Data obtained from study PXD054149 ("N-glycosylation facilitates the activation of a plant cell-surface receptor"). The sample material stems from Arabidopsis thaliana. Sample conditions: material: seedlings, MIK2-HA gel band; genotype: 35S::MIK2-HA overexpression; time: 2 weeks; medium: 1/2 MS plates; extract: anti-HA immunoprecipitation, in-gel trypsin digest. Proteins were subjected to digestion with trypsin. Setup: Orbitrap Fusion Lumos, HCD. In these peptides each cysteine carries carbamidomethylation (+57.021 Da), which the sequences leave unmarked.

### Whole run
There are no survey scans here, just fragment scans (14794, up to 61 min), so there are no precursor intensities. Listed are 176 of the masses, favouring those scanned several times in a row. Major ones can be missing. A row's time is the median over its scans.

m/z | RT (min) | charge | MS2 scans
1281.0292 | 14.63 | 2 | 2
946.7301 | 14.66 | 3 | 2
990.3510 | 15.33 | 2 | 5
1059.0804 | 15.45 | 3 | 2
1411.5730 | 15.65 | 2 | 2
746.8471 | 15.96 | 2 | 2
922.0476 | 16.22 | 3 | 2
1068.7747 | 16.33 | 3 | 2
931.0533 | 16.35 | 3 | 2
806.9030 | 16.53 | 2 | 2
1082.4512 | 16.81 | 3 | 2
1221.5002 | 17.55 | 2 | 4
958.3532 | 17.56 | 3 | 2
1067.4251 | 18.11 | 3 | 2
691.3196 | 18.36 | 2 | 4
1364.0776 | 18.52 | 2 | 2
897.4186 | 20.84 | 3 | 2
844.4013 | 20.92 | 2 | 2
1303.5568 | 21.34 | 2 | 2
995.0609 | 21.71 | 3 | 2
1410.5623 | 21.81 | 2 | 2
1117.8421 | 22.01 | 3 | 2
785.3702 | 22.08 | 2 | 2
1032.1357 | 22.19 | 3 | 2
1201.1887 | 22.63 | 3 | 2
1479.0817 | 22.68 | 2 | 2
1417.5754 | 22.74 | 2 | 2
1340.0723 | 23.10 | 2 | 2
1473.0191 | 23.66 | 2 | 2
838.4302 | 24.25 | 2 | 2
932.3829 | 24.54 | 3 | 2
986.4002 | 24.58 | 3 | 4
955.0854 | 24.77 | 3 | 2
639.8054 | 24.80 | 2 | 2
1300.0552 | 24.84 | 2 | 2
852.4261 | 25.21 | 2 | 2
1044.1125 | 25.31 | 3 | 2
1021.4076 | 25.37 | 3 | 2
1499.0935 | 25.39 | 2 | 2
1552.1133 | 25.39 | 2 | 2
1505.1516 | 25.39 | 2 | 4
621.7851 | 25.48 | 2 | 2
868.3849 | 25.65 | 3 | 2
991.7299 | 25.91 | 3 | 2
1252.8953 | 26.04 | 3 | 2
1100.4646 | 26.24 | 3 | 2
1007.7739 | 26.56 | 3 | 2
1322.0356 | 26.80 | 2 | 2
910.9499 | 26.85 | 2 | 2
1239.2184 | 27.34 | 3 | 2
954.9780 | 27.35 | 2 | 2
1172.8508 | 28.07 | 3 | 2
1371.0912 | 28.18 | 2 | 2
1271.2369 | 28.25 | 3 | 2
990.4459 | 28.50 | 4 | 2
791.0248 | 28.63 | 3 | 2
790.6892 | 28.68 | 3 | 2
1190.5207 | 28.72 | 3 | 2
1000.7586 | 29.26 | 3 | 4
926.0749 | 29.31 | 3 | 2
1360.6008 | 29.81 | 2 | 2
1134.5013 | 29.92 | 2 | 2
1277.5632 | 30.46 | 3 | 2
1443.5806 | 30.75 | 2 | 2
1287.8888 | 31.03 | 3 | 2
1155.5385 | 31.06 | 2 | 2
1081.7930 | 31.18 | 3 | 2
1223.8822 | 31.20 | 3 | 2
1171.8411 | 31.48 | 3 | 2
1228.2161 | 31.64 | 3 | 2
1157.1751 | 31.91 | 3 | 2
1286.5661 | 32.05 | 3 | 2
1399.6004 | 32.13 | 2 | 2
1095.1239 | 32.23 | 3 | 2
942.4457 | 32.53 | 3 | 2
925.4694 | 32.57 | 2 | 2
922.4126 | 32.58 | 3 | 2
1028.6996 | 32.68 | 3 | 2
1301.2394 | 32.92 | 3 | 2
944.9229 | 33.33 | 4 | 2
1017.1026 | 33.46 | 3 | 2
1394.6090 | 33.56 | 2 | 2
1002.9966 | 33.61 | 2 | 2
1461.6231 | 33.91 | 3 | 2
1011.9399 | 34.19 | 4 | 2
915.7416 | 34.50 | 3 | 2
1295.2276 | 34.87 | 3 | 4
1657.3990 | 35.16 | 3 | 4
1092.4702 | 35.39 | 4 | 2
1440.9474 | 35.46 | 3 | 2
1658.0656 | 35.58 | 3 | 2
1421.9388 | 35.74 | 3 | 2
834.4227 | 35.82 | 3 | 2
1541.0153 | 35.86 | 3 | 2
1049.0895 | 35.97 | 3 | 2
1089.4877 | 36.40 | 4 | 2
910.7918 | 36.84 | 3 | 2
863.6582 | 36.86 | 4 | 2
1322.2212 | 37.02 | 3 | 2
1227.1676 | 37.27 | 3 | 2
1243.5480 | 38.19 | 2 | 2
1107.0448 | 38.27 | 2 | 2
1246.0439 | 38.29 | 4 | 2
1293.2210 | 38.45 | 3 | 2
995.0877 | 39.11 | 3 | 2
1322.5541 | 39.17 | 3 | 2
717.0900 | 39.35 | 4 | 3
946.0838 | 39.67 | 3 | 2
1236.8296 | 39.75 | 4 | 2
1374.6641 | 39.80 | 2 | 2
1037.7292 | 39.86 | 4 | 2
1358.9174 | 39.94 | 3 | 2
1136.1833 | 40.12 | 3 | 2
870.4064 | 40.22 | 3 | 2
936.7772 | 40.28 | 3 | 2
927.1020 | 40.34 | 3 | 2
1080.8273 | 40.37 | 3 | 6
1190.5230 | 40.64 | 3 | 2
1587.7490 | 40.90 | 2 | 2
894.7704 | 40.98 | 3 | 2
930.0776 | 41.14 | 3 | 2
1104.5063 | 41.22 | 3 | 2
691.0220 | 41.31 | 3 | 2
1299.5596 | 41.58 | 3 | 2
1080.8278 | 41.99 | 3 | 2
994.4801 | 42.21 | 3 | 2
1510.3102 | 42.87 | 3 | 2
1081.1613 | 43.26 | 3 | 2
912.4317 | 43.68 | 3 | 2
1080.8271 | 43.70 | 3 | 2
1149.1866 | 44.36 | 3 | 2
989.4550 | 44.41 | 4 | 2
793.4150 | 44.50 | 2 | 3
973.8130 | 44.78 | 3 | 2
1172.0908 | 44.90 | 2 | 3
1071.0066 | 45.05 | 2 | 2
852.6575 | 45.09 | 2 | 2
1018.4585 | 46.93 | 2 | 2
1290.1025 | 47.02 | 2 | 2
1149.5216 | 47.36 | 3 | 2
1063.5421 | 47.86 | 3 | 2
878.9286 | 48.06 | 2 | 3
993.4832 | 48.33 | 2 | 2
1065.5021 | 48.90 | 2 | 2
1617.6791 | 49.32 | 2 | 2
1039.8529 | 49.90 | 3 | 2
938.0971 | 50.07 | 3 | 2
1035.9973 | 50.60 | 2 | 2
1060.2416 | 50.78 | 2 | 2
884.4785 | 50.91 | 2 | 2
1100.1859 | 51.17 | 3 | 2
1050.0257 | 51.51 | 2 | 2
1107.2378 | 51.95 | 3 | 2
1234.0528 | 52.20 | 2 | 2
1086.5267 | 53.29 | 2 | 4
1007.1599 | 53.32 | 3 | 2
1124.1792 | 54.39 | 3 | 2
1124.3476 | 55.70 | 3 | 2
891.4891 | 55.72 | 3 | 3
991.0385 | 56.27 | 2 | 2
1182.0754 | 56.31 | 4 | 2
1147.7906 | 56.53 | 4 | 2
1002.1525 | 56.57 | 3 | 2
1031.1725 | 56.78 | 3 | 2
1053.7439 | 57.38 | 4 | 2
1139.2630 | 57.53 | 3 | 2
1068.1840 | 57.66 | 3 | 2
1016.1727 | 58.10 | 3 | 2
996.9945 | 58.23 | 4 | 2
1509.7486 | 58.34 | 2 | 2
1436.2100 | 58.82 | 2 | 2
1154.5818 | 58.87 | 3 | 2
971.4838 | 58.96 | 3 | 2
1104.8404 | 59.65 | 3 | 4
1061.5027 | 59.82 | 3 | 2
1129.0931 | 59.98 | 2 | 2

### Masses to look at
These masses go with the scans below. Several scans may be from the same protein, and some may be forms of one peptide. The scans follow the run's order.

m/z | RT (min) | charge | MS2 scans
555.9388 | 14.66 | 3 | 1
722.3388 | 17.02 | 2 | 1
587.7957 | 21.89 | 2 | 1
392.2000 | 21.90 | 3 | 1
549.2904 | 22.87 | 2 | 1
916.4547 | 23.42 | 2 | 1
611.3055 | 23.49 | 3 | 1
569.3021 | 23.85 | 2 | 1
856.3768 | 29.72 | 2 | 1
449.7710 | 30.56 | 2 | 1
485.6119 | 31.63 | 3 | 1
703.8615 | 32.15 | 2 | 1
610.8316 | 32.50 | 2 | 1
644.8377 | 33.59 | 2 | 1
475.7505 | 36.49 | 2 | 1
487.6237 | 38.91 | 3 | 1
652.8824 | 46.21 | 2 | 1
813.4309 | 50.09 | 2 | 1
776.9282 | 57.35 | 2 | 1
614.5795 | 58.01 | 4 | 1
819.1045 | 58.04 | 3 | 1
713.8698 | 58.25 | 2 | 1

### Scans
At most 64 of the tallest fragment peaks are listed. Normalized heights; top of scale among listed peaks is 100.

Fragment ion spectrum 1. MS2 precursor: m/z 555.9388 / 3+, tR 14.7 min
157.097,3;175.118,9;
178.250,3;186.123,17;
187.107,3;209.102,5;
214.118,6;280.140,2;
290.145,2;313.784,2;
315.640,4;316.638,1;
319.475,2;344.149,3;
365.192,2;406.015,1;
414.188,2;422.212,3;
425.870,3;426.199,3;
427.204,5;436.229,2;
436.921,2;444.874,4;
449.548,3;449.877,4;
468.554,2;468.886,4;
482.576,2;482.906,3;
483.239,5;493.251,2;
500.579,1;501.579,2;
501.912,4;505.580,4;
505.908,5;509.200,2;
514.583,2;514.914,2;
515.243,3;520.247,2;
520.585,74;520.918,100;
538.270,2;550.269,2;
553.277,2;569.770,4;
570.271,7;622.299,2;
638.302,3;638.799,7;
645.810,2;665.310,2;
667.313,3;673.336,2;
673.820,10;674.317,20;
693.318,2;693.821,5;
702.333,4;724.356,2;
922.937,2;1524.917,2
Hits: no reliable match

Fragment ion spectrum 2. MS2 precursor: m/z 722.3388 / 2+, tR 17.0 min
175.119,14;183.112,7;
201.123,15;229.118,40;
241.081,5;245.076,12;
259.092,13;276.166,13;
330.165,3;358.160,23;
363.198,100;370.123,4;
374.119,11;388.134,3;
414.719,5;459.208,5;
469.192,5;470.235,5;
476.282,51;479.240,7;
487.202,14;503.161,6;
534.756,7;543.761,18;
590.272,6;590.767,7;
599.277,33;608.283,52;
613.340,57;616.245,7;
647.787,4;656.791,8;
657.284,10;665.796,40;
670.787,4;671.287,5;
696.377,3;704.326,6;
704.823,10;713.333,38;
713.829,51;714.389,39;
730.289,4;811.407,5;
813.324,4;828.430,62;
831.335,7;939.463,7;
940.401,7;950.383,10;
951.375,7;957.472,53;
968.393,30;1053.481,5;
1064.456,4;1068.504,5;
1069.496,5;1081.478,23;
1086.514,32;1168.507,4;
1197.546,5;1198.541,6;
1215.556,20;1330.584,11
Hits:
  LDEEENTHISTR (confidence 0.99)
Peaks accounted for:
- 175.119: y1
- 201.123: a2
- 229.118: b2
- 241.081: internal EE-H2O
- 245.076: internal DE
- 259.092: internal EE
- 276.166: y2
- 330.165: a3
- 358.160: b3
- 363.198: y3
- 370.123: internal EEE-H2O
- 374.119: internal DEE
- 388.134: internal EEE
- 414.719: y7^2
- 459.208: a4
- 469.192: b4-H2O
- 470.235: y8-H2O^2
- 476.282: y4
- 479.240: y8^2
- 487.202: b4
- 503.161: internal DEEE
- 534.756: y9-H2O^2
- 543.761: y9^2
- 599.277: y10-H2O^2
- 608.283: y10^2
- 613.340: y5
- 616.245: b5
- 656.791: y11-H2O^2
- 657.284: y11-NH3^2
- 665.796: y11^2
- 696.377: y6-H2O
- 713.333: precursor-H2O^2
- 713.829: precursor-NH3^2
- 714.389: y6
- 730.289: b6
- 811.407: y7-NH3
- 813.324: b7-H2O
- 828.430: y7
- 831.335: b7
- 939.463: y8-H2O
- 940.401: a8
- 950.383: b8-H2O
- 951.375: b8-NH3
- 957.472: y8
- 968.393: b8
- 1053.481: a9
- 1064.456: b9-NH3
- 1068.504: y9-H2O
- 1069.496: y9-NH3
- 1081.478: b9
- 1086.514: y9
- 1168.507: b10
- 1197.546: y10-H2O
- 1198.541: y10-NH3
- 1215.556: y10
- 1330.584: y11

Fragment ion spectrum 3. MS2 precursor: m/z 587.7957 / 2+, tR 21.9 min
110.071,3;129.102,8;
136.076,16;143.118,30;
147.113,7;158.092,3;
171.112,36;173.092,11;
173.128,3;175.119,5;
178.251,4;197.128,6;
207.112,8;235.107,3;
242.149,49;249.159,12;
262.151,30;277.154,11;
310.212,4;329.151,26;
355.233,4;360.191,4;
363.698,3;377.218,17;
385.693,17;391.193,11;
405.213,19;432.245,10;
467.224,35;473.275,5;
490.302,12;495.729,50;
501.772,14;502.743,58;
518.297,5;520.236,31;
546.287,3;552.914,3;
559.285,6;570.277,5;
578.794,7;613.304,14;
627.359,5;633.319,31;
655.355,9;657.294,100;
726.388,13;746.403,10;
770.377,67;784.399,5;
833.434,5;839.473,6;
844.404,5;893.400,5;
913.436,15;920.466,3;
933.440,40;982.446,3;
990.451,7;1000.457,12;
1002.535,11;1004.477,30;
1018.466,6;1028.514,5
Hits:
  GLAYLHEESR (confidence 0.99)
Peaks accounted for:
- 110.071: imm(H)
- 136.076: imm(Y)
- 143.118: a2
- 158.092: y1-NH3
- 171.112: b2
- 175.119: y1
- 207.112: internal AY-CO
- 235.107: internal AY
- 242.149: b3
- 249.159: internal YL-CO
- 262.151: y2
- 277.154: internal YL
- 329.151: y5^2
- 377.218: a4
- 385.693: y6^2
- 391.193: y3
- 405.213: b4
- 467.224: y7^2
- 490.302: a5
- 502.743: y8^2
- 518.297: b5
- 520.236: y4
- 559.285: y9^2
- 578.794: precursor-H2O^2
- 627.359: a6
- 655.355: b6
- 657.294: y5
- 770.377: y6
- 784.399: b7
- 913.436: b8
- 933.440: y7
- 1004.477: y8

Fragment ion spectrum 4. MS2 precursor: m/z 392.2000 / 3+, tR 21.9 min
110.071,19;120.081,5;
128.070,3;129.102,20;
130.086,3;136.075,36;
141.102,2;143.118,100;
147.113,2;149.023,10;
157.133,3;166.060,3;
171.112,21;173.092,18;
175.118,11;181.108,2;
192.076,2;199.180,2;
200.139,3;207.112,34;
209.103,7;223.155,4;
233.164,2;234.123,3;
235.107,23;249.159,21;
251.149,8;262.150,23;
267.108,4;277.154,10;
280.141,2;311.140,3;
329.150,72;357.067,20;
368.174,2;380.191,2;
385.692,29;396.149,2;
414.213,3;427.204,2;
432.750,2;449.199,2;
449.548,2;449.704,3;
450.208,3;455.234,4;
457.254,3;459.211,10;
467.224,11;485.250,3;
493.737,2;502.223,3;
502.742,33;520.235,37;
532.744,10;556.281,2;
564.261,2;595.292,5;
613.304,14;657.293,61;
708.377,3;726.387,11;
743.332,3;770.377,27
The same neutral mass as scan 3, at another charge and at about the same time. Shared peaks include that scan's y2, y4, y5, y5^2, y6, y6^2, y7^2 and y8^2.
Hits:
  GLAYLHEESR (confidence 0.99)
Peaks accounted for:
- 110.071: imm(H)
- 136.075: imm(Y)
- 143.118: a2
- 171.112: b2
- 175.118: y1
- 207.112: internal AY-CO
- 223.155: internal LH-CO
- 235.107: internal AY
- 249.159: internal YL-CO
- 251.149: internal LH
- 262.150: y2
- 267.108: internal HE
- 277.154: internal YL
- 329.150: y5^2
- 380.191: internal LHE
- 385.692: y6^2
- 396.149: internal HEE
- 414.213: internal YLH
- 467.224: y7^2
- 485.250: internal AYLH
- 493.737: y8-H2O^2
- 502.223: y4-H2O
- 502.742: y8^2
- 520.235: y4
- 657.293: y5
- 770.377: y6

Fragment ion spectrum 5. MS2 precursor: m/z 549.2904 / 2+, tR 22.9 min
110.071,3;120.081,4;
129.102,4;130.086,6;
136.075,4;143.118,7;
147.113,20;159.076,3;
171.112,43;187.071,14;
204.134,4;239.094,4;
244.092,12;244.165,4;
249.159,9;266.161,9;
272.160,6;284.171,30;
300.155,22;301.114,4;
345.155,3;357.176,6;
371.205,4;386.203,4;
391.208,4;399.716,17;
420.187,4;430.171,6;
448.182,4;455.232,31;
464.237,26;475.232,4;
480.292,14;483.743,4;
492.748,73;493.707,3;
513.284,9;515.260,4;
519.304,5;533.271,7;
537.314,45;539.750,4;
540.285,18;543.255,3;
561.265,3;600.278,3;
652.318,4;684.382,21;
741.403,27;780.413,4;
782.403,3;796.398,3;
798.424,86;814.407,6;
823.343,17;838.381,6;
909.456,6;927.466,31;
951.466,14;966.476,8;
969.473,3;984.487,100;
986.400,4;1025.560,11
Hits:
  IGEGGFGPVHK (confidence 0.99)
Peaks accounted for:
- 110.071: imm(H)
- 120.081: imm(F)
- 129.102: y1-H2O
- 130.086: y1-NH3
- 143.118: a2
- 147.113: y1
- 159.076: internal GE-CO
- 171.112: b2
- 187.071: internal GE
- 244.092: internal GEG
- 266.161: y2-H2O
- 272.160: a3
- 284.171: y2
- 300.155: b3
- 301.114: internal GEGG
- 357.176: b4
- 371.205: y7^2
- 391.208: internal GPVH
- 399.716: y8^2
- 455.232: y9-H2O^2
- 464.237: y9^2
- 480.292: y4
- 483.743: y10-H2O^2
- 492.748: y10^2
- 533.271: a6
- 537.314: y5
- 540.285: precursor-H2O^2
- 543.255: b6-H2O
- 561.265: b6
- 600.278: b7-H2O
- 684.382: y6
- 741.403: y7
- 796.398: b9-H2O
- 798.424: y8
- 814.407: b9
- 909.456: y9-H2O
- 927.466: y9
- 951.466: b10
- 966.476: y10-H2O
- 984.487: y10

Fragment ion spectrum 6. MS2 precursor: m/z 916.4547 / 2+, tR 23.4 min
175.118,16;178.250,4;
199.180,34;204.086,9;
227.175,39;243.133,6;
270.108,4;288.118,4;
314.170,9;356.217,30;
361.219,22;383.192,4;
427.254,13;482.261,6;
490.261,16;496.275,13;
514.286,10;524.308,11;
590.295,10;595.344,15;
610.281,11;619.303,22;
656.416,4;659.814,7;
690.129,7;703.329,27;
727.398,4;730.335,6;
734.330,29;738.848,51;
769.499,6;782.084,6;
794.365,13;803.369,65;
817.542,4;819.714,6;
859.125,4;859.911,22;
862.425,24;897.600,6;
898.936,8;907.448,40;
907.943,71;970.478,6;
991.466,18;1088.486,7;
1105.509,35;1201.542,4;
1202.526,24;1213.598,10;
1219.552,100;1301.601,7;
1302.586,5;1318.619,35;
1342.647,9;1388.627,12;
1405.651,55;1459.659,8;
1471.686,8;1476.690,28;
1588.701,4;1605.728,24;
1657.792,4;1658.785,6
Hits:
  LLEASVNNEKDEESVR (confidence 0.99)
Peaks accounted for:
- 175.118: y1
- 199.180: a2
- 227.175: b2
- 243.133: internal LE
- 270.108: internal EAS-H2O
- 288.118: internal EAS
- 314.170: internal LEA
- 356.217: b3
- 361.219: y3
- 427.254: b4
- 490.261: y4
- 496.275: b5-H2O
- 514.286: b5
- 595.344: b6-H2O
- 610.281: y10^2
- 619.303: y5
- 659.814: y11^2
- 703.329: y12^2
- 727.398: b7
- 730.335: y13-NH3^2
- 734.330: y6
- 738.848: y13^2
- 794.365: y14-H2O^2
- 803.369: y14^2
- 859.911: y15^2
- 862.425: y7
- 907.448: precursor-H2O^2
- 907.943: precursor-NH3^2
- 970.478: b9
- 991.466: y8
- 1088.486: y9-NH3
- 1105.509: y9
- 1201.542: y10-H2O
- 1202.526: y10-NH3
- 1213.598: b11
- 1219.552: y10
- 1301.601: y11-NH3
- 1318.619: y11
- 1342.647: b12
- 1388.627: y12-NH3
- 1405.651: y12
- 1459.659: y13-NH3
- 1471.686: b13
- 1476.690: y13
- 1588.701: y14-NH3
- 1605.728: y14
- 1657.792: b15
- 1658.785: b15 M+1

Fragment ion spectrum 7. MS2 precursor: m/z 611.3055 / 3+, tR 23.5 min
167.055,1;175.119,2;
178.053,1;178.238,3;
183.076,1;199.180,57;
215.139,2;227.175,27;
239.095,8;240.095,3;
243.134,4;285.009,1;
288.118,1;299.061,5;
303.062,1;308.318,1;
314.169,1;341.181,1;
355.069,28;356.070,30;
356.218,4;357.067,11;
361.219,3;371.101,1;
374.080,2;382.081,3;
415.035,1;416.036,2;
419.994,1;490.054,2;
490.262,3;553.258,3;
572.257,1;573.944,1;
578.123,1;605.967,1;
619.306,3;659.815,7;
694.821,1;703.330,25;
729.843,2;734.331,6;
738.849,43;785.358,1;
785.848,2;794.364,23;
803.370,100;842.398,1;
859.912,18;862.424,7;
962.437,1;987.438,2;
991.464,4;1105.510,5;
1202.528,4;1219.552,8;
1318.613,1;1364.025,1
The same neutral mass as scan 6, in a different charge state and at about the same time. Shared peaks include that scan's y9, y10, y11, y11^2, y12^2, y13^2, y14^2 and y15^2.
Hits:
  LLEASVNNEKDEESVR (confidence 0.99)
Peaks accounted for:
- 175.119: y1
- 199.180: a2
- 215.139: internal LE-CO
- 227.175: b2
- 243.134: internal LE
- 288.118: internal EAS
- 314.169: internal LEA
- 356.218: b3
- 361.219: y3
- 490.262: y4
- 553.258: y9^2
- 619.306: y5
- 659.815: y11^2
- 694.821: y12-NH3^2
- 703.330: y12^2
- 729.843: y13-H2O^2
- 734.331: y6
- 738.849: y13^2
- 794.364: y14-H2O^2
- 803.370: y14^2
- 859.912: y15^2
- 862.424: y7
- 991.464: y8
- 1105.510: y9
- 1202.528: y10-NH3
- 1219.552: y10
- 1318.613: y11

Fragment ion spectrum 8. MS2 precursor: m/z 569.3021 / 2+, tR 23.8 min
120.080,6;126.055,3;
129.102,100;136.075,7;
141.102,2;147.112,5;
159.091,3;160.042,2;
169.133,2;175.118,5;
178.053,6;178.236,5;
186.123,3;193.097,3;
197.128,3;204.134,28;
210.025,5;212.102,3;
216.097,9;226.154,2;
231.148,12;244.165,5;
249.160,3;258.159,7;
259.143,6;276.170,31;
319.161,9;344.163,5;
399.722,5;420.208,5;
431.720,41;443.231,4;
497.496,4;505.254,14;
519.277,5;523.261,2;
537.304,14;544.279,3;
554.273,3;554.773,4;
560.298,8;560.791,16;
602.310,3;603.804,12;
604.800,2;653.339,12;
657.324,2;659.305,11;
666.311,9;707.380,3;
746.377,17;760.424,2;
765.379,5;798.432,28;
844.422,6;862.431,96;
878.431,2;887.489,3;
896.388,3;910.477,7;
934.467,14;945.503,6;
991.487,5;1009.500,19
Hits:
  KFPVM(ox)VTN(deam)GK (confidence 0.99)
Peaks accounted for:
- 120.080: imm(F)
- 129.102: y1-H2O
- 147.112: y1
- 169.133: internal PV-CO
- 186.123: y2-H2O
- 197.128: internal PV
- 204.134: y2
- 258.159: b2-H2O
- 259.143: b2-NH3
- 276.170: b2
- 319.161: y3
- 344.163: internal PVM(ox)
- 399.722: y8-CH4SO^2
- 420.208: y4
- 431.720: y8^2
- 443.231: internal PVM(ox)V
- 505.254: y9^2
- 519.277: y5
- 537.304: precursor-CH4SO^2
- 544.279: internal PVM(ox)VT
- 560.298: precursor-H2O^2
- 560.791: precursor-NH3^2
- 602.310: y6-CH4SO
- 659.305: internal PVM(ox)VTN(deam)
- 666.311: y6
- 765.379: y7
- 798.432: y8-CH4SO
- 844.422: y8-H2O
- 862.431: y8
- 934.467: b8
- 945.503: y9-CH4SO
- 991.487: b9
- 1009.500: y9

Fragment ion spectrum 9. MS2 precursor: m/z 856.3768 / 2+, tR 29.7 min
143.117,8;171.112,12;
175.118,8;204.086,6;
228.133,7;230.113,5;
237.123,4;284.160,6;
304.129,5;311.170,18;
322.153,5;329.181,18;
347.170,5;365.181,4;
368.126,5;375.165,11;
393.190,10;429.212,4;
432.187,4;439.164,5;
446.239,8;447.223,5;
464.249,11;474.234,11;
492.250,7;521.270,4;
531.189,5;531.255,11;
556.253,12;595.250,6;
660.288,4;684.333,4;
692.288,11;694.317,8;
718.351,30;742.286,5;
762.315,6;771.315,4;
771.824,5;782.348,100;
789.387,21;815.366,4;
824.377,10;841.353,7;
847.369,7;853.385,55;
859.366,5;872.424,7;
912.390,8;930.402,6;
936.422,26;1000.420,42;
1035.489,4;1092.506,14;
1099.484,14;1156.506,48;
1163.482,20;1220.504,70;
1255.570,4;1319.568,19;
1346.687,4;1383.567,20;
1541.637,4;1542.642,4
Hits:
  VAGTYGYM(ox)APEYAM(ox)R (confidence 0.99)
Peaks accounted for:
- 143.117: a2
- 171.112: b2
- 175.118: y1
- 228.133: b3
- 230.113: internal AGT
- 311.170: b4-H2O
- 322.153: y2
- 329.181: b4
- 368.126: internal GYM(ox)
- 393.190: y3
- 439.164: internal GYM(ox)A
- 474.234: b5-H2O
- 531.189: internal YGYM(ox)
- 531.255: b6-H2O
- 556.253: y4
- 660.288: y11-CH4SO^2
- 692.288: y11^2
- 694.317: b7-H2O
- 718.351: y6-CH4SO
- 762.315: y13-H2O^2
- 771.315: y13^2
- 782.348: y6
- 789.387: y7-CH4SO
- 824.377: precursor-CH4SO^2
- 841.353: b8-H2O
- 847.369: precursor-H2O^2
- 853.385: y7
- 859.366: b8
- 912.390: b9-H2O
- 930.402: b9
- 936.422: y8-CH4SO
- 1000.420: y8
- 1099.484: y9-CH4SO
- 1156.506: y10-CH4SO
- 1163.482: y9
- 1220.504: y10
- 1319.568: b12
- 1383.567: y11
- 1541.637: y13
- 1542.642: y13 M+1

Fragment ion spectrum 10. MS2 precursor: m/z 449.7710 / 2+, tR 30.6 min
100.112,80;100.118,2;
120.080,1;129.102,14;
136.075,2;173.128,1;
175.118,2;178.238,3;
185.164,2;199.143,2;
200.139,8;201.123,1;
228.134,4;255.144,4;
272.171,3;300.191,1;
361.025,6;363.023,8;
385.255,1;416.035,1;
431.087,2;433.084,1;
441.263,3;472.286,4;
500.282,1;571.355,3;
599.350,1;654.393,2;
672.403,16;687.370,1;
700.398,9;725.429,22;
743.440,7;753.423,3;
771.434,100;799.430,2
Hits:
  VISVDIPR (confidence 0.90)
Peaks accounted for:
- 175.118: y1
- 185.164: a2
- 255.144: y2-NH3
- 272.171: y2
- 300.191: b3
- 385.255: y3
- 500.282: y4
- 599.350: y5

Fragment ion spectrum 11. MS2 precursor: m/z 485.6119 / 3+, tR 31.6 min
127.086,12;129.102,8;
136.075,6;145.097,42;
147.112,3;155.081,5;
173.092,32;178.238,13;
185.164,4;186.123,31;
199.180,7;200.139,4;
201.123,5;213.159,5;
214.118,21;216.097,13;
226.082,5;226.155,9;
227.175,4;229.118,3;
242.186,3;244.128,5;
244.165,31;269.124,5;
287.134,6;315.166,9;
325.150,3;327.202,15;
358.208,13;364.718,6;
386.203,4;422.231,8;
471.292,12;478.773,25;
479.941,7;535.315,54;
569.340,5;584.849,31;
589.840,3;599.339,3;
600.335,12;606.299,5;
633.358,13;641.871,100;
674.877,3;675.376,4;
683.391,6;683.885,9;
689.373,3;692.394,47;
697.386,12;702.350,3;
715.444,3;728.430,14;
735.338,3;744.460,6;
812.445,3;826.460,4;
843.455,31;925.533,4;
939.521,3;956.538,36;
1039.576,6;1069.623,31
Hits:
  ATNVLLDKELNPK (confidence 0.99)
Peaks accounted for:
- 129.102: y1-H2O
- 145.097: a2
- 147.112: y1
- 155.081: b2-H2O
- 173.092: b2
- 185.164: internal VL-CO
- 186.123: internal NV-CO
- 199.180: internal LL-CO
- 201.123: internal LD-CO
- 213.159: internal VL
- 214.118: internal NV
- 216.097: internal TN
- 226.155: y2-H2O
- 227.175: internal LL
- 229.118: internal LD
- 244.128: internal DK
- 244.165: y2
- 269.124: b3-H2O
- 287.134: b3
- 315.166: internal TNV
- 327.202: internal NVL
- 358.208: y3
- 364.718: y6^2
- 386.203: b4
- 422.231: y7^2
- 471.292: y4
- 478.773: y8^2
- 535.315: y9^2
- 584.849: y10^2
- 600.335: y5
- 633.358: y11-NH3^2
- 641.871: y11^2
- 683.391: y12-H2O^2
- 683.885: y12-NH3^2
- 692.394: y12^2
- 728.430: y6
- 843.455: y7
- 939.521: y8-NH3
- 956.538: y8
- 1069.623: y9

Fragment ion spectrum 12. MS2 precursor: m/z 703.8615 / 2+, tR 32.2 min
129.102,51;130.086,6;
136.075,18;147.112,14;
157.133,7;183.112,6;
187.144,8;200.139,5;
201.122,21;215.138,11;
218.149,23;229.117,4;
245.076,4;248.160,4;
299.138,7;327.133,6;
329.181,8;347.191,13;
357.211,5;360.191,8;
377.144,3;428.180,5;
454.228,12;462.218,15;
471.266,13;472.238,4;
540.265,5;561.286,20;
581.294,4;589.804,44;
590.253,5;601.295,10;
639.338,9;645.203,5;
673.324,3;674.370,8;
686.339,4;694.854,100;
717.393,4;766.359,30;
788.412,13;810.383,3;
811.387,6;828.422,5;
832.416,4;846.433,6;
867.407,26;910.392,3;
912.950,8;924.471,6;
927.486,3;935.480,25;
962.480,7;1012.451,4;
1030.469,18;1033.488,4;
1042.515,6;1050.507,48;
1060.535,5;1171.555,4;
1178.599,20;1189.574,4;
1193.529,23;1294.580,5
Hits:
  EVKDFNIVDEAK (confidence 0.99)
Peaks accounted for:
- 129.102: y1-H2O
- 130.086: y1-NH3
- 147.112: y1
- 200.139: y2-H2O
- 201.122: a2
- 218.149: y2
- 229.117: b2
- 245.076: internal DE
- 329.181: y3-H2O
- 347.191: y3
- 357.211: b3
- 377.144: internal DFN
- 454.228: b4-H2O
- 462.218: y4
- 472.238: b4
- 561.286: y5
- 581.294: y10-NH3^2
- 589.804: y10^2
- 601.295: b5-H2O
- 639.338: y11^2
- 674.370: y6
- 694.854: precursor-H2O^2
- 788.412: y7
- 828.422: b7-H2O
- 846.433: b7
- 927.486: b8-H2O
- 935.480: y8
- 1033.488: y9-NH3
- 1042.515: b9-H2O
- 1050.507: y9
- 1060.535: b9
- 1171.555: b10-H2O
- 1178.599: y10
- 1189.574: b10
Looks chimeric with: LTYYTPEYETK, 2+, precursor 704.34. Ions: b2 215.138, y2 248.160, y4 540.265, y6 766.359, y7 867.407, y8 1030.469, y9 1193.529, y10 1294.580

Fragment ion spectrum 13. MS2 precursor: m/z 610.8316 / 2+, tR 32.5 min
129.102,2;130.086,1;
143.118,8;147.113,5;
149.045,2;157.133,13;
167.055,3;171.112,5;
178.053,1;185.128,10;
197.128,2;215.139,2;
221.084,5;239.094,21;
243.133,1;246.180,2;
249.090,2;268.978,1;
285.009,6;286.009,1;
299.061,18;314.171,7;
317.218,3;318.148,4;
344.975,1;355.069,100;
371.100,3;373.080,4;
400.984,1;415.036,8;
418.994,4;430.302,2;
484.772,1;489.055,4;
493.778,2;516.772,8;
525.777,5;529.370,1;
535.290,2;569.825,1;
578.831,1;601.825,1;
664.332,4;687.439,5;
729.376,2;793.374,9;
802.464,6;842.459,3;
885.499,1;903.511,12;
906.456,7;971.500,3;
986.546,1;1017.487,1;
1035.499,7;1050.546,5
Hits:
  GIM(ox)TDGTVIAVK (confidence 0.99)
Peaks accounted for:
- 129.102: y1-H2O
- 130.086: y1-NH3
- 143.118: a2
- 147.113: y1
- 171.112: b2
- 246.180: y2
- 317.218: y3
- 318.148: b3
- 430.302: y4
- 493.778: y10-CH4SO^2
- 516.772: y10-H2O^2
- 525.777: y10^2
- 529.370: y5
- 578.831: precursor-CH4SO^2
- 601.825: precursor-H2O^2
- 687.439: y7
- 802.464: y8
- 885.499: y9-H2O
- 903.511: y9
- 986.546: y10-CH4SO
- 1050.546: y10

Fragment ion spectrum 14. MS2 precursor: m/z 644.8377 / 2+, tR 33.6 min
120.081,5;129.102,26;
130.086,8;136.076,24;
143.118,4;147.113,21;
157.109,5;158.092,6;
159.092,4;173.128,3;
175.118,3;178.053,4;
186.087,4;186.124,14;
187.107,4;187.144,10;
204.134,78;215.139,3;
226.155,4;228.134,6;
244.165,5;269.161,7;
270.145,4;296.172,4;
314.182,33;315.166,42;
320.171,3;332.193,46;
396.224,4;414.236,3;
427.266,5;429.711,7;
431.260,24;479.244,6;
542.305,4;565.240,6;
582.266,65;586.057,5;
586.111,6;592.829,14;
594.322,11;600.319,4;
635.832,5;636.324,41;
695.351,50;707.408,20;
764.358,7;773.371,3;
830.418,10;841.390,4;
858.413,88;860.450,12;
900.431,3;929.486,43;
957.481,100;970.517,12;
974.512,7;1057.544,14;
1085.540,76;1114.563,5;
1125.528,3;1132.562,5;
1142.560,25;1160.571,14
Hits:
  RYFDIYVQGK (confidence 0.99)
Peaks accounted for:
- 120.081: imm(F)
- 129.102: y1-H2O
- 130.086: y1-NH3
- 136.076: imm(Y)
- 147.113: y1
- 158.092: internal QG-CO
- 186.087: internal QG
- 186.124: y2-H2O
- 187.107: y2-NH3
- 204.134: y2
- 228.134: internal VQ
- 314.182: y3-H2O
- 315.166: y3-NH3
- 320.171: b2
- 332.193: y3
- 414.236: y4-NH3
- 429.711: b6^2
- 431.260: y4
- 479.244: b7^2
- 565.240: b4-NH3
- 582.266: b4
- 594.322: y5
- 635.832: precursor-H2O^2
- 636.324: precursor-NH3^2
- 695.351: b5
- 707.408: y6
- 830.418: a6
- 841.390: b6-NH3
- 858.413: b6
- 929.486: a7
- 957.481: b7
- 1057.544: a8
- 1085.540: b8
- 1114.563: y9-H2O
- 1125.528: b9-NH3
- 1132.562: y9
- 1142.560: b9

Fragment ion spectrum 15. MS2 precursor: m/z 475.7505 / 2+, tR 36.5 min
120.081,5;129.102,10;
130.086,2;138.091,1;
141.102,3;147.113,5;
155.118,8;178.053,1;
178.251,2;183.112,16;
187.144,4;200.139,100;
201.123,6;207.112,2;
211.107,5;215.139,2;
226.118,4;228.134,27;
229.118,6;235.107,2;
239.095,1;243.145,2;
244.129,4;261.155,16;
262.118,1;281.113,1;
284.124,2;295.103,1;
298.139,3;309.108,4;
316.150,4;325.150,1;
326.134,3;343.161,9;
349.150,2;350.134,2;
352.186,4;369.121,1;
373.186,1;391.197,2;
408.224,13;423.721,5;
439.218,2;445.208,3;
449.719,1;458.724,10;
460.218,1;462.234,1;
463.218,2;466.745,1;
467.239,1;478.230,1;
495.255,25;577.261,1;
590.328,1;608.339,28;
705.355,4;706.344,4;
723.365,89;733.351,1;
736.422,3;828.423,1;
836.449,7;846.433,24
Hits:
  NLDLSFNK (confidence 0.99)
Peaks accounted for:
- 120.081: imm(F)
- 129.102: y1-H2O
- 130.086: y1-NH3
- 147.113: y1
- 183.112: internal LS-H2O
- 200.139: a2
- 201.123: internal LS
- 207.112: internal SF-CO
- 211.107: b2-NH3
- 228.134: b2
- 229.118: internal LD
- 235.107: internal SF
- 243.145: y2-H2O
- 244.129: y2-NH3
- 261.155: y2
- 262.118: internal FN
- 298.139: internal DLS-H2O
- 316.150: internal DLS
- 325.150: b3-H2O
- 326.134: b3-NH3
- 343.161: b3
- 349.150: internal SFN
- 391.197: y3-NH3
- 408.224: y3
- 439.218: b4-NH3
- 462.234: internal LSFN
- 463.218: internal DLSF
- 466.745: precursor-H2O^2
- 467.239: precursor-NH3^2
- 478.230: y4-NH3
- 495.255: y4
- 590.328: y5-H2O
- 608.339: y5
- 705.355: y6-H2O
- 706.344: y6-NH3
- 723.365: y6
- 836.449: y7

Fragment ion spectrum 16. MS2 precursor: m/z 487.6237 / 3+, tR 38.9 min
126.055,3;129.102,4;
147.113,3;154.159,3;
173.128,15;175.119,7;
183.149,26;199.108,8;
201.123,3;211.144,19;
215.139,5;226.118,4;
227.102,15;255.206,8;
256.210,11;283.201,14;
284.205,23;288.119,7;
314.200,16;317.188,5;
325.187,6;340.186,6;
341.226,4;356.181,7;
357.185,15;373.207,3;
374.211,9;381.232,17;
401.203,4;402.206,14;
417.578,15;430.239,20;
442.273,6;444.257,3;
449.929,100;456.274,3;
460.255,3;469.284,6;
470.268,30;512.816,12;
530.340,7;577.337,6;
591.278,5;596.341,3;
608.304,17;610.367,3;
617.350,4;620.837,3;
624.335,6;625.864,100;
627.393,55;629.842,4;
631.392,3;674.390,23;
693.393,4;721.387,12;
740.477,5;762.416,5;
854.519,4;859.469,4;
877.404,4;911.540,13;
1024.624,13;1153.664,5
Hits:
  IPPELGNLPNLKR (confidence 0.99)
Peaks accounted for:
- 175.119: y1
- 183.149: a2
- 199.108: internal PE-CO
- 211.144: b2
- 227.102: internal PE
- 314.200: y5^2
- 325.187: internal NLP
- 340.186: internal PEL
- 417.578: y11^3
- 449.929: y12^3
- 456.274: y8^2
- 512.816: y9^2
- 530.340: y4
- 577.337: y10^2
- 608.304: internal PPELGN
- 610.367: y5-NH3
- 617.350: y11-NH3^2
- 624.335: internal PELGNL
- 625.864: y11^2
- 627.393: y5
- 674.390: y12^2
- 693.393: a7
- 721.387: b7
- 740.477: y6
- 854.519: y7
- 911.540: y8
- 1024.624: y9
- 1153.664: y10

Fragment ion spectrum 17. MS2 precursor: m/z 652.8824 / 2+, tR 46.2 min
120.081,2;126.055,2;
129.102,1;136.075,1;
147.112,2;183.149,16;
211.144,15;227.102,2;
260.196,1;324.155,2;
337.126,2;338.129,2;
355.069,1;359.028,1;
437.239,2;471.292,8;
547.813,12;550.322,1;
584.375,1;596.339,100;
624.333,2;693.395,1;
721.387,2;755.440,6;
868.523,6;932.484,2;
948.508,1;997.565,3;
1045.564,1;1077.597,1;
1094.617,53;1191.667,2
Compared with scan 16, this peptide measures about 156.10 Da lighter. Recurring here: scan 16's b2 and b7. Shifted by that mass: that scan's y5 to 471.292 (y4 here), y6 to 584.375 (y5 here), y8 to 755.440 (y7 here), y9 to 868.523 (y8 here), y10 to 997.565 (y9 here).
Hits:
  IPPELGNLPNLK (confidence 0.99)
Peaks accounted for:
- 129.102: y1-H2O
- 147.112: y1
- 183.149: a2
- 211.144: b2
- 227.102: internal PE
- 260.196: y2
- 324.155: internal PPE
- 437.239: b4
- 471.292: y4
- 547.813: y10^2
- 550.322: b5
- 584.375: y5
- 596.339: y11^2
- 624.333: internal PELGNL
- 693.395: a7
- 721.387: b7
- 755.440: y7
- 868.523: y8
- 997.565: y9
- 1045.564: b10
- 1077.597: y10-NH3
- 1094.617: y10
- 1191.667: y11

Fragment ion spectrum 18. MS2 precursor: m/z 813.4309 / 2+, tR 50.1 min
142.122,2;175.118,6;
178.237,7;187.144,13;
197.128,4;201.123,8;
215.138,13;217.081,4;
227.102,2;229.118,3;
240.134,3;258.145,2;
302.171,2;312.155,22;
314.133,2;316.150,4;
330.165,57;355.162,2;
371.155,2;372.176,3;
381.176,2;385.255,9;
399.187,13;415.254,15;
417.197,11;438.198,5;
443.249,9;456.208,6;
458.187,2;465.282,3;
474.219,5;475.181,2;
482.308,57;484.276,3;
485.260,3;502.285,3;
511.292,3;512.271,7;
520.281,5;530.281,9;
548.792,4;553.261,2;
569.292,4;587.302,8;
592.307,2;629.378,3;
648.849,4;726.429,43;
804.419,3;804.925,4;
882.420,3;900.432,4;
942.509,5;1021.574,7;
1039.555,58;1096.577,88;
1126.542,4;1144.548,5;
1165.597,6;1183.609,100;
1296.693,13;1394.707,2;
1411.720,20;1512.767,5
Hits:
  ITDLSGPESPFPPLR (confidence 0.99)
Peaks accounted for:
- 175.118: y1
- 187.144: a2
- 197.128: b2-H2O
- 201.123: internal LS
- 215.138: b2
- 217.081: internal TD
- 227.102: internal PE
- 229.118: internal DL
- 240.134: internal LSG-H2O
- 258.145: internal LSG
- 302.171: a3
- 312.155: b3-H2O
- 314.133: internal PES
- 316.150: internal DLS
- 330.165: b3
- 371.155: internal SGPE
- 385.255: y3
- 415.254: a4
- 417.197: internal TDLS
- 443.249: b4
- 465.282: y4-NH3
- 482.308: y4
- 502.285: a5
- 512.271: b5-H2O
- 520.281: y9^2
- 530.281: b5
- 548.792: y10^2
- 569.292: b6-H2O
- 587.302: b6
- 592.307: y11^2
- 629.378: y5
- 648.849: y12^2
- 726.429: y6
- 804.419: precursor-H2O^2
- 804.925: precursor-H2O^2 M+1
- 882.420: b9-H2O
- 900.432: b9
- 942.509: y8
- 1039.555: y9
- 1096.577: y10
- 1126.542: b11-H2O
- 1144.548: b11
- 1165.597: y11-H2O
- 1183.609: y11
- 1296.693: y12
- 1411.720: y13
- 1512.767: y14

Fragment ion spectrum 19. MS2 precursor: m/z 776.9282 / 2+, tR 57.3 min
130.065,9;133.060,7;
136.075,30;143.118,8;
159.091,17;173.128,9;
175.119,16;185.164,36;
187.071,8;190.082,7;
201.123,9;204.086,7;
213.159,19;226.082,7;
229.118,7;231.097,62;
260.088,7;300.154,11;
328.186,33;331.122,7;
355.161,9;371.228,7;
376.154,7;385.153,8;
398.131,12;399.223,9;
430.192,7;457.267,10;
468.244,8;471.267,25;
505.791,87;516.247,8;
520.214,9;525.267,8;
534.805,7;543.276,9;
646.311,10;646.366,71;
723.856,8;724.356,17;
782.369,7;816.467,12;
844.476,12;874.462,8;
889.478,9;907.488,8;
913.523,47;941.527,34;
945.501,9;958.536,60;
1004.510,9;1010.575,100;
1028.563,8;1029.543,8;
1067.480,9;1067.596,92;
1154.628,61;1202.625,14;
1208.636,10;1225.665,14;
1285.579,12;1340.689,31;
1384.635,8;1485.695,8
Hits:
  VLDASGPPGLPNFLR (confidence 0.99)
Peaks accounted for:
- 175.119: y1
- 185.164: a2
- 187.071: internal DA
- 201.123: internal LD-CO
- 213.159: b2
- 229.118: internal LD
- 300.154: internal LDA
- 328.186: b3
- 331.122: internal DASG
- 371.228: a4
- 399.223: b4
- 457.267: y8^2
- 468.244: b5-H2O
- 505.791: y9^2
- 525.267: b6-H2O
- 543.276: b6
- 646.366: y5
- 816.467: y7
- 889.478: b10-H2O
- 907.488: b10
- 913.523: y8
- 1010.575: y9
- 1067.596: y10
- 1154.628: y11
- 1208.636: y12-NH3
- 1225.665: y12
- 1340.689: y13

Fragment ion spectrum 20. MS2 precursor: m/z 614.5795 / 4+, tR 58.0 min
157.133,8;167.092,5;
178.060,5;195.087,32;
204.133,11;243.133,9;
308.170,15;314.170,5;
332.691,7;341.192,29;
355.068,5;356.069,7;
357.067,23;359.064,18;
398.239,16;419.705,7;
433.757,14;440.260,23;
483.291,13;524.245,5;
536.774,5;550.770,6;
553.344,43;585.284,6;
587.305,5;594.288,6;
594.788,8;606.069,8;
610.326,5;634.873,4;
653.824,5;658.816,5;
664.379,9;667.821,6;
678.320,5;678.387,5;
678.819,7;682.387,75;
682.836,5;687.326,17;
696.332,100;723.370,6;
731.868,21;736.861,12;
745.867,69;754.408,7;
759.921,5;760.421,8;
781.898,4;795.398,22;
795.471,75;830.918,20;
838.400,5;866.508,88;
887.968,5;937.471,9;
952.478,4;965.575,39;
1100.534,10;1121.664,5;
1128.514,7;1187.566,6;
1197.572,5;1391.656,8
Hits:
  GHLTDKADVYSFGVVALEIVHGK (confidence 0.99)
Peaks accounted for:
- 167.092: a2
- 195.087: b2
- 204.133: y2
- 243.133: internal LE
- 308.170: b3
- 314.170: internal ALE
- 332.691: y6-H2O^2
- 341.192: y3
- 398.239: y7^2
- 419.705: b8^2
- 433.757: y8^2
- 440.260: y4
- 483.291: y9^2
- 524.245: b5
- 550.770: b10^2
- 553.344: y5
- 585.284: b11-H2O^2
- 594.288: b11^2
- 594.788: b11^2 M+1
- 610.326: precursor-NH3^4
- 634.873: y12^2
- 658.816: b12-H2O^2
- 664.379: y6-H2O
- 667.821: b12^2
- 678.387: y13^2
- 682.387: y6
- 687.326: b13-H2O^2
- 696.332: b13^2
- 723.370: b7
- 736.861: b14-H2O^2
- 745.867: b14^2
- 754.408: y21^3
- 759.921: y14^2
- 760.421: y14^2 M+1
- 795.398: b15^2
- 795.471: y7
- 830.918: b16^2
- 838.400: b8
- 866.508: y8
- 937.471: b9
- 965.575: y9
- 1100.534: b10
- 1121.664: y11
- 1187.566: b11
- 1391.656: b13

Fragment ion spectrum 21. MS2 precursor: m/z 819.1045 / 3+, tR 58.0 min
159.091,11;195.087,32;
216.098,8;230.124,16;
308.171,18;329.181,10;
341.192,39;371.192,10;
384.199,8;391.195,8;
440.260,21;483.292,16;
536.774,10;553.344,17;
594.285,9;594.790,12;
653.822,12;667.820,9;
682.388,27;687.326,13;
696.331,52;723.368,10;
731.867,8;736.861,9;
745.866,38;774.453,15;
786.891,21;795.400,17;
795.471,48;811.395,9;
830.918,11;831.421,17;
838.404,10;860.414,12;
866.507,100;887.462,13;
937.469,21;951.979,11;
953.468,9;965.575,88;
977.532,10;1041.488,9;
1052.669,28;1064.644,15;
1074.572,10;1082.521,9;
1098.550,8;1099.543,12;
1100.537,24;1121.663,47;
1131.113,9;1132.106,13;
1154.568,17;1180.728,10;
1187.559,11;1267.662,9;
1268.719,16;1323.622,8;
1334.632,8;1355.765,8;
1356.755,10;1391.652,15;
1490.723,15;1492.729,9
Same neutral mass as scan 20, at another charge and at about the same time. Recurring here: scan 20's y4, y5, y6, y7, y8, y9, y9^2 and y11.
Hits:
  GHLTDKADVYSFGVVALEIVHGK (confidence 0.99)
Peaks accounted for:
- 195.087: b2
- 308.171: b3
- 341.192: y3
- 391.195: internal SFGV
- 440.260: y4
- 483.292: y9^2
- 553.344: y5
- 594.285: b11^2
- 594.790: b11^2 M+1
- 667.820: b12^2
- 682.388: y6
- 687.326: b13-H2O^2
- 696.331: b13^2
- 736.861: b14-H2O^2
- 745.866: b14^2
- 786.891: b15-NH3^2
- 795.400: b15^2
- 795.471: y7
- 830.918: b16^2
- 831.421: b16^2 M+1
- 838.404: b8
- 866.507: y8
- 887.462: b17^2
- 937.469: b9
- 951.979: b18^2
- 965.575: y9
- 1064.644: y10
- 1074.572: y20^2
- 1082.521: b10-H2O
- 1100.537: b10
- 1121.663: y11
- 1131.113: y21^2
- 1187.559: b11
- 1334.632: b12
- 1355.765: y13
- 1391.652: b13
- 1490.723: b14

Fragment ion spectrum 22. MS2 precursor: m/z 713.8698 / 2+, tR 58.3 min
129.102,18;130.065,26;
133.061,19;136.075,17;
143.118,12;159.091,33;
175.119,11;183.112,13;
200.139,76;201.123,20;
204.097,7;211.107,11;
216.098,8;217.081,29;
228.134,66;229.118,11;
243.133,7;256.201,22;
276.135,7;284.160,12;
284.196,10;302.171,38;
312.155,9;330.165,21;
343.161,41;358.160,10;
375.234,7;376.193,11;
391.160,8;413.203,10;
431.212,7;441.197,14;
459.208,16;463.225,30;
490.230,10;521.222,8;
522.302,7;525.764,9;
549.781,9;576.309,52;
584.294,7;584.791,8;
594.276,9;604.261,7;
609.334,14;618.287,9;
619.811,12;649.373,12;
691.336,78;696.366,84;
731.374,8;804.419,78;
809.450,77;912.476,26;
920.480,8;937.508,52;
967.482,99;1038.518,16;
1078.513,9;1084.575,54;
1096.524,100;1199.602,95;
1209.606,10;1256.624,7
Hits:
  NLDFQISSFSLR (confidence 0.99)
Peaks accounted for:
- 175.119: y1
- 200.139: a2
- 211.107: b2-NH3
- 228.134: b2
- 343.161: b3
- 375.234: y3
- 391.160: internal DFQ
- 490.230: b4
- 522.302: y4
- 609.334: y5
- 618.287: b5
- 696.366: y6
- 731.374: b6
- 809.450: y7
- 920.480: y8-NH3
- 937.508: y8
- 1084.575: y9
- 1199.602: y10

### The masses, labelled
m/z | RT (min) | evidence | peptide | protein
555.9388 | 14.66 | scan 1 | unlabelled | -
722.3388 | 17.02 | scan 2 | LDEEENTHISTR | LRR-RLK (or a close relative)
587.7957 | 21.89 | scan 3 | GLAYLHEESR | LRR-RLK (or a close relative)
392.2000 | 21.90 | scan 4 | GLAYLHEESR | LRR-RLK (or a close relative)
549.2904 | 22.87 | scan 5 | IGEGGFGPVHK | LRR-RLK (or a close relative)
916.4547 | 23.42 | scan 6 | LLEASVNNEKDEESVR | LRR-RLK
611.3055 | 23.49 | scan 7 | LLEASVNNEKDEESVR | LRR-RLK
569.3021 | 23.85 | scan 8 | KFPVM(ox)VTN(deam)GK | LRR-RLK
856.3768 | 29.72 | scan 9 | VAGTYGYM(ox)APEYAM(ox)R | LRR-RLK
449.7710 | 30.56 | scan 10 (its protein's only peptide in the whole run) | VISVDIPR | Maspardin (A0A654FNK2) (rests on one peptide)
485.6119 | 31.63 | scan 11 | ATNVLLDKELNPK | LRR-RLK
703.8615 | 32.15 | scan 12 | EVKDFNIVDEAK | LRR-RLK
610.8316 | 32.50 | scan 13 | GIM(ox)TDGTVIAVK | LRR-RLK
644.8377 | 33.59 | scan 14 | RYFDIYVQGK | LRR-RLK
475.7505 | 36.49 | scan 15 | NLDLSFNK | LRR-RLK
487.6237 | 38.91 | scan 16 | IPPELGNLPNLKR | LRR-RLK
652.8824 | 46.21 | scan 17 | IPPELGNLPNLK | LRR-RLK
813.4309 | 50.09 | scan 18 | ITDLSGPESPFPPLR | LRR-RLK
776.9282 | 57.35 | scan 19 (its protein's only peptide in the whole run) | VLDASGPPGLPNFLR | hypothetical protein (A0A7G2EYQ5) (rests on one peptide)
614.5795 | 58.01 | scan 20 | GHLTDKADVYSFGVVALEIVHGK | LRR-RLK
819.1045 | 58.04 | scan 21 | GHLTDKADVYSFGVVALEIVHGK | LRR-RLK
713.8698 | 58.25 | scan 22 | NLDFQISSFSLR | LRR-RLK

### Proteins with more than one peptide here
- Scans 2, 3, 4, 5, 6, 7, 8, 9, 11, 12, 13, 14, 15, 16, 17, 18, 20, 21 and 22: 16 peptides of Probable leucine-rich repeat receptor-like serine/threonine-protein kinase At3g14840 (LRR-RLK, C0LGN2). These scans cover residues 174-186, 261-275, 306-313, 522-531, 533-544, 553-562, 652-663, 678-700, 782-791, 801-813, 822-871 and 954-969 of its 1020 residues. 3 of the peptides could also come from a close relative.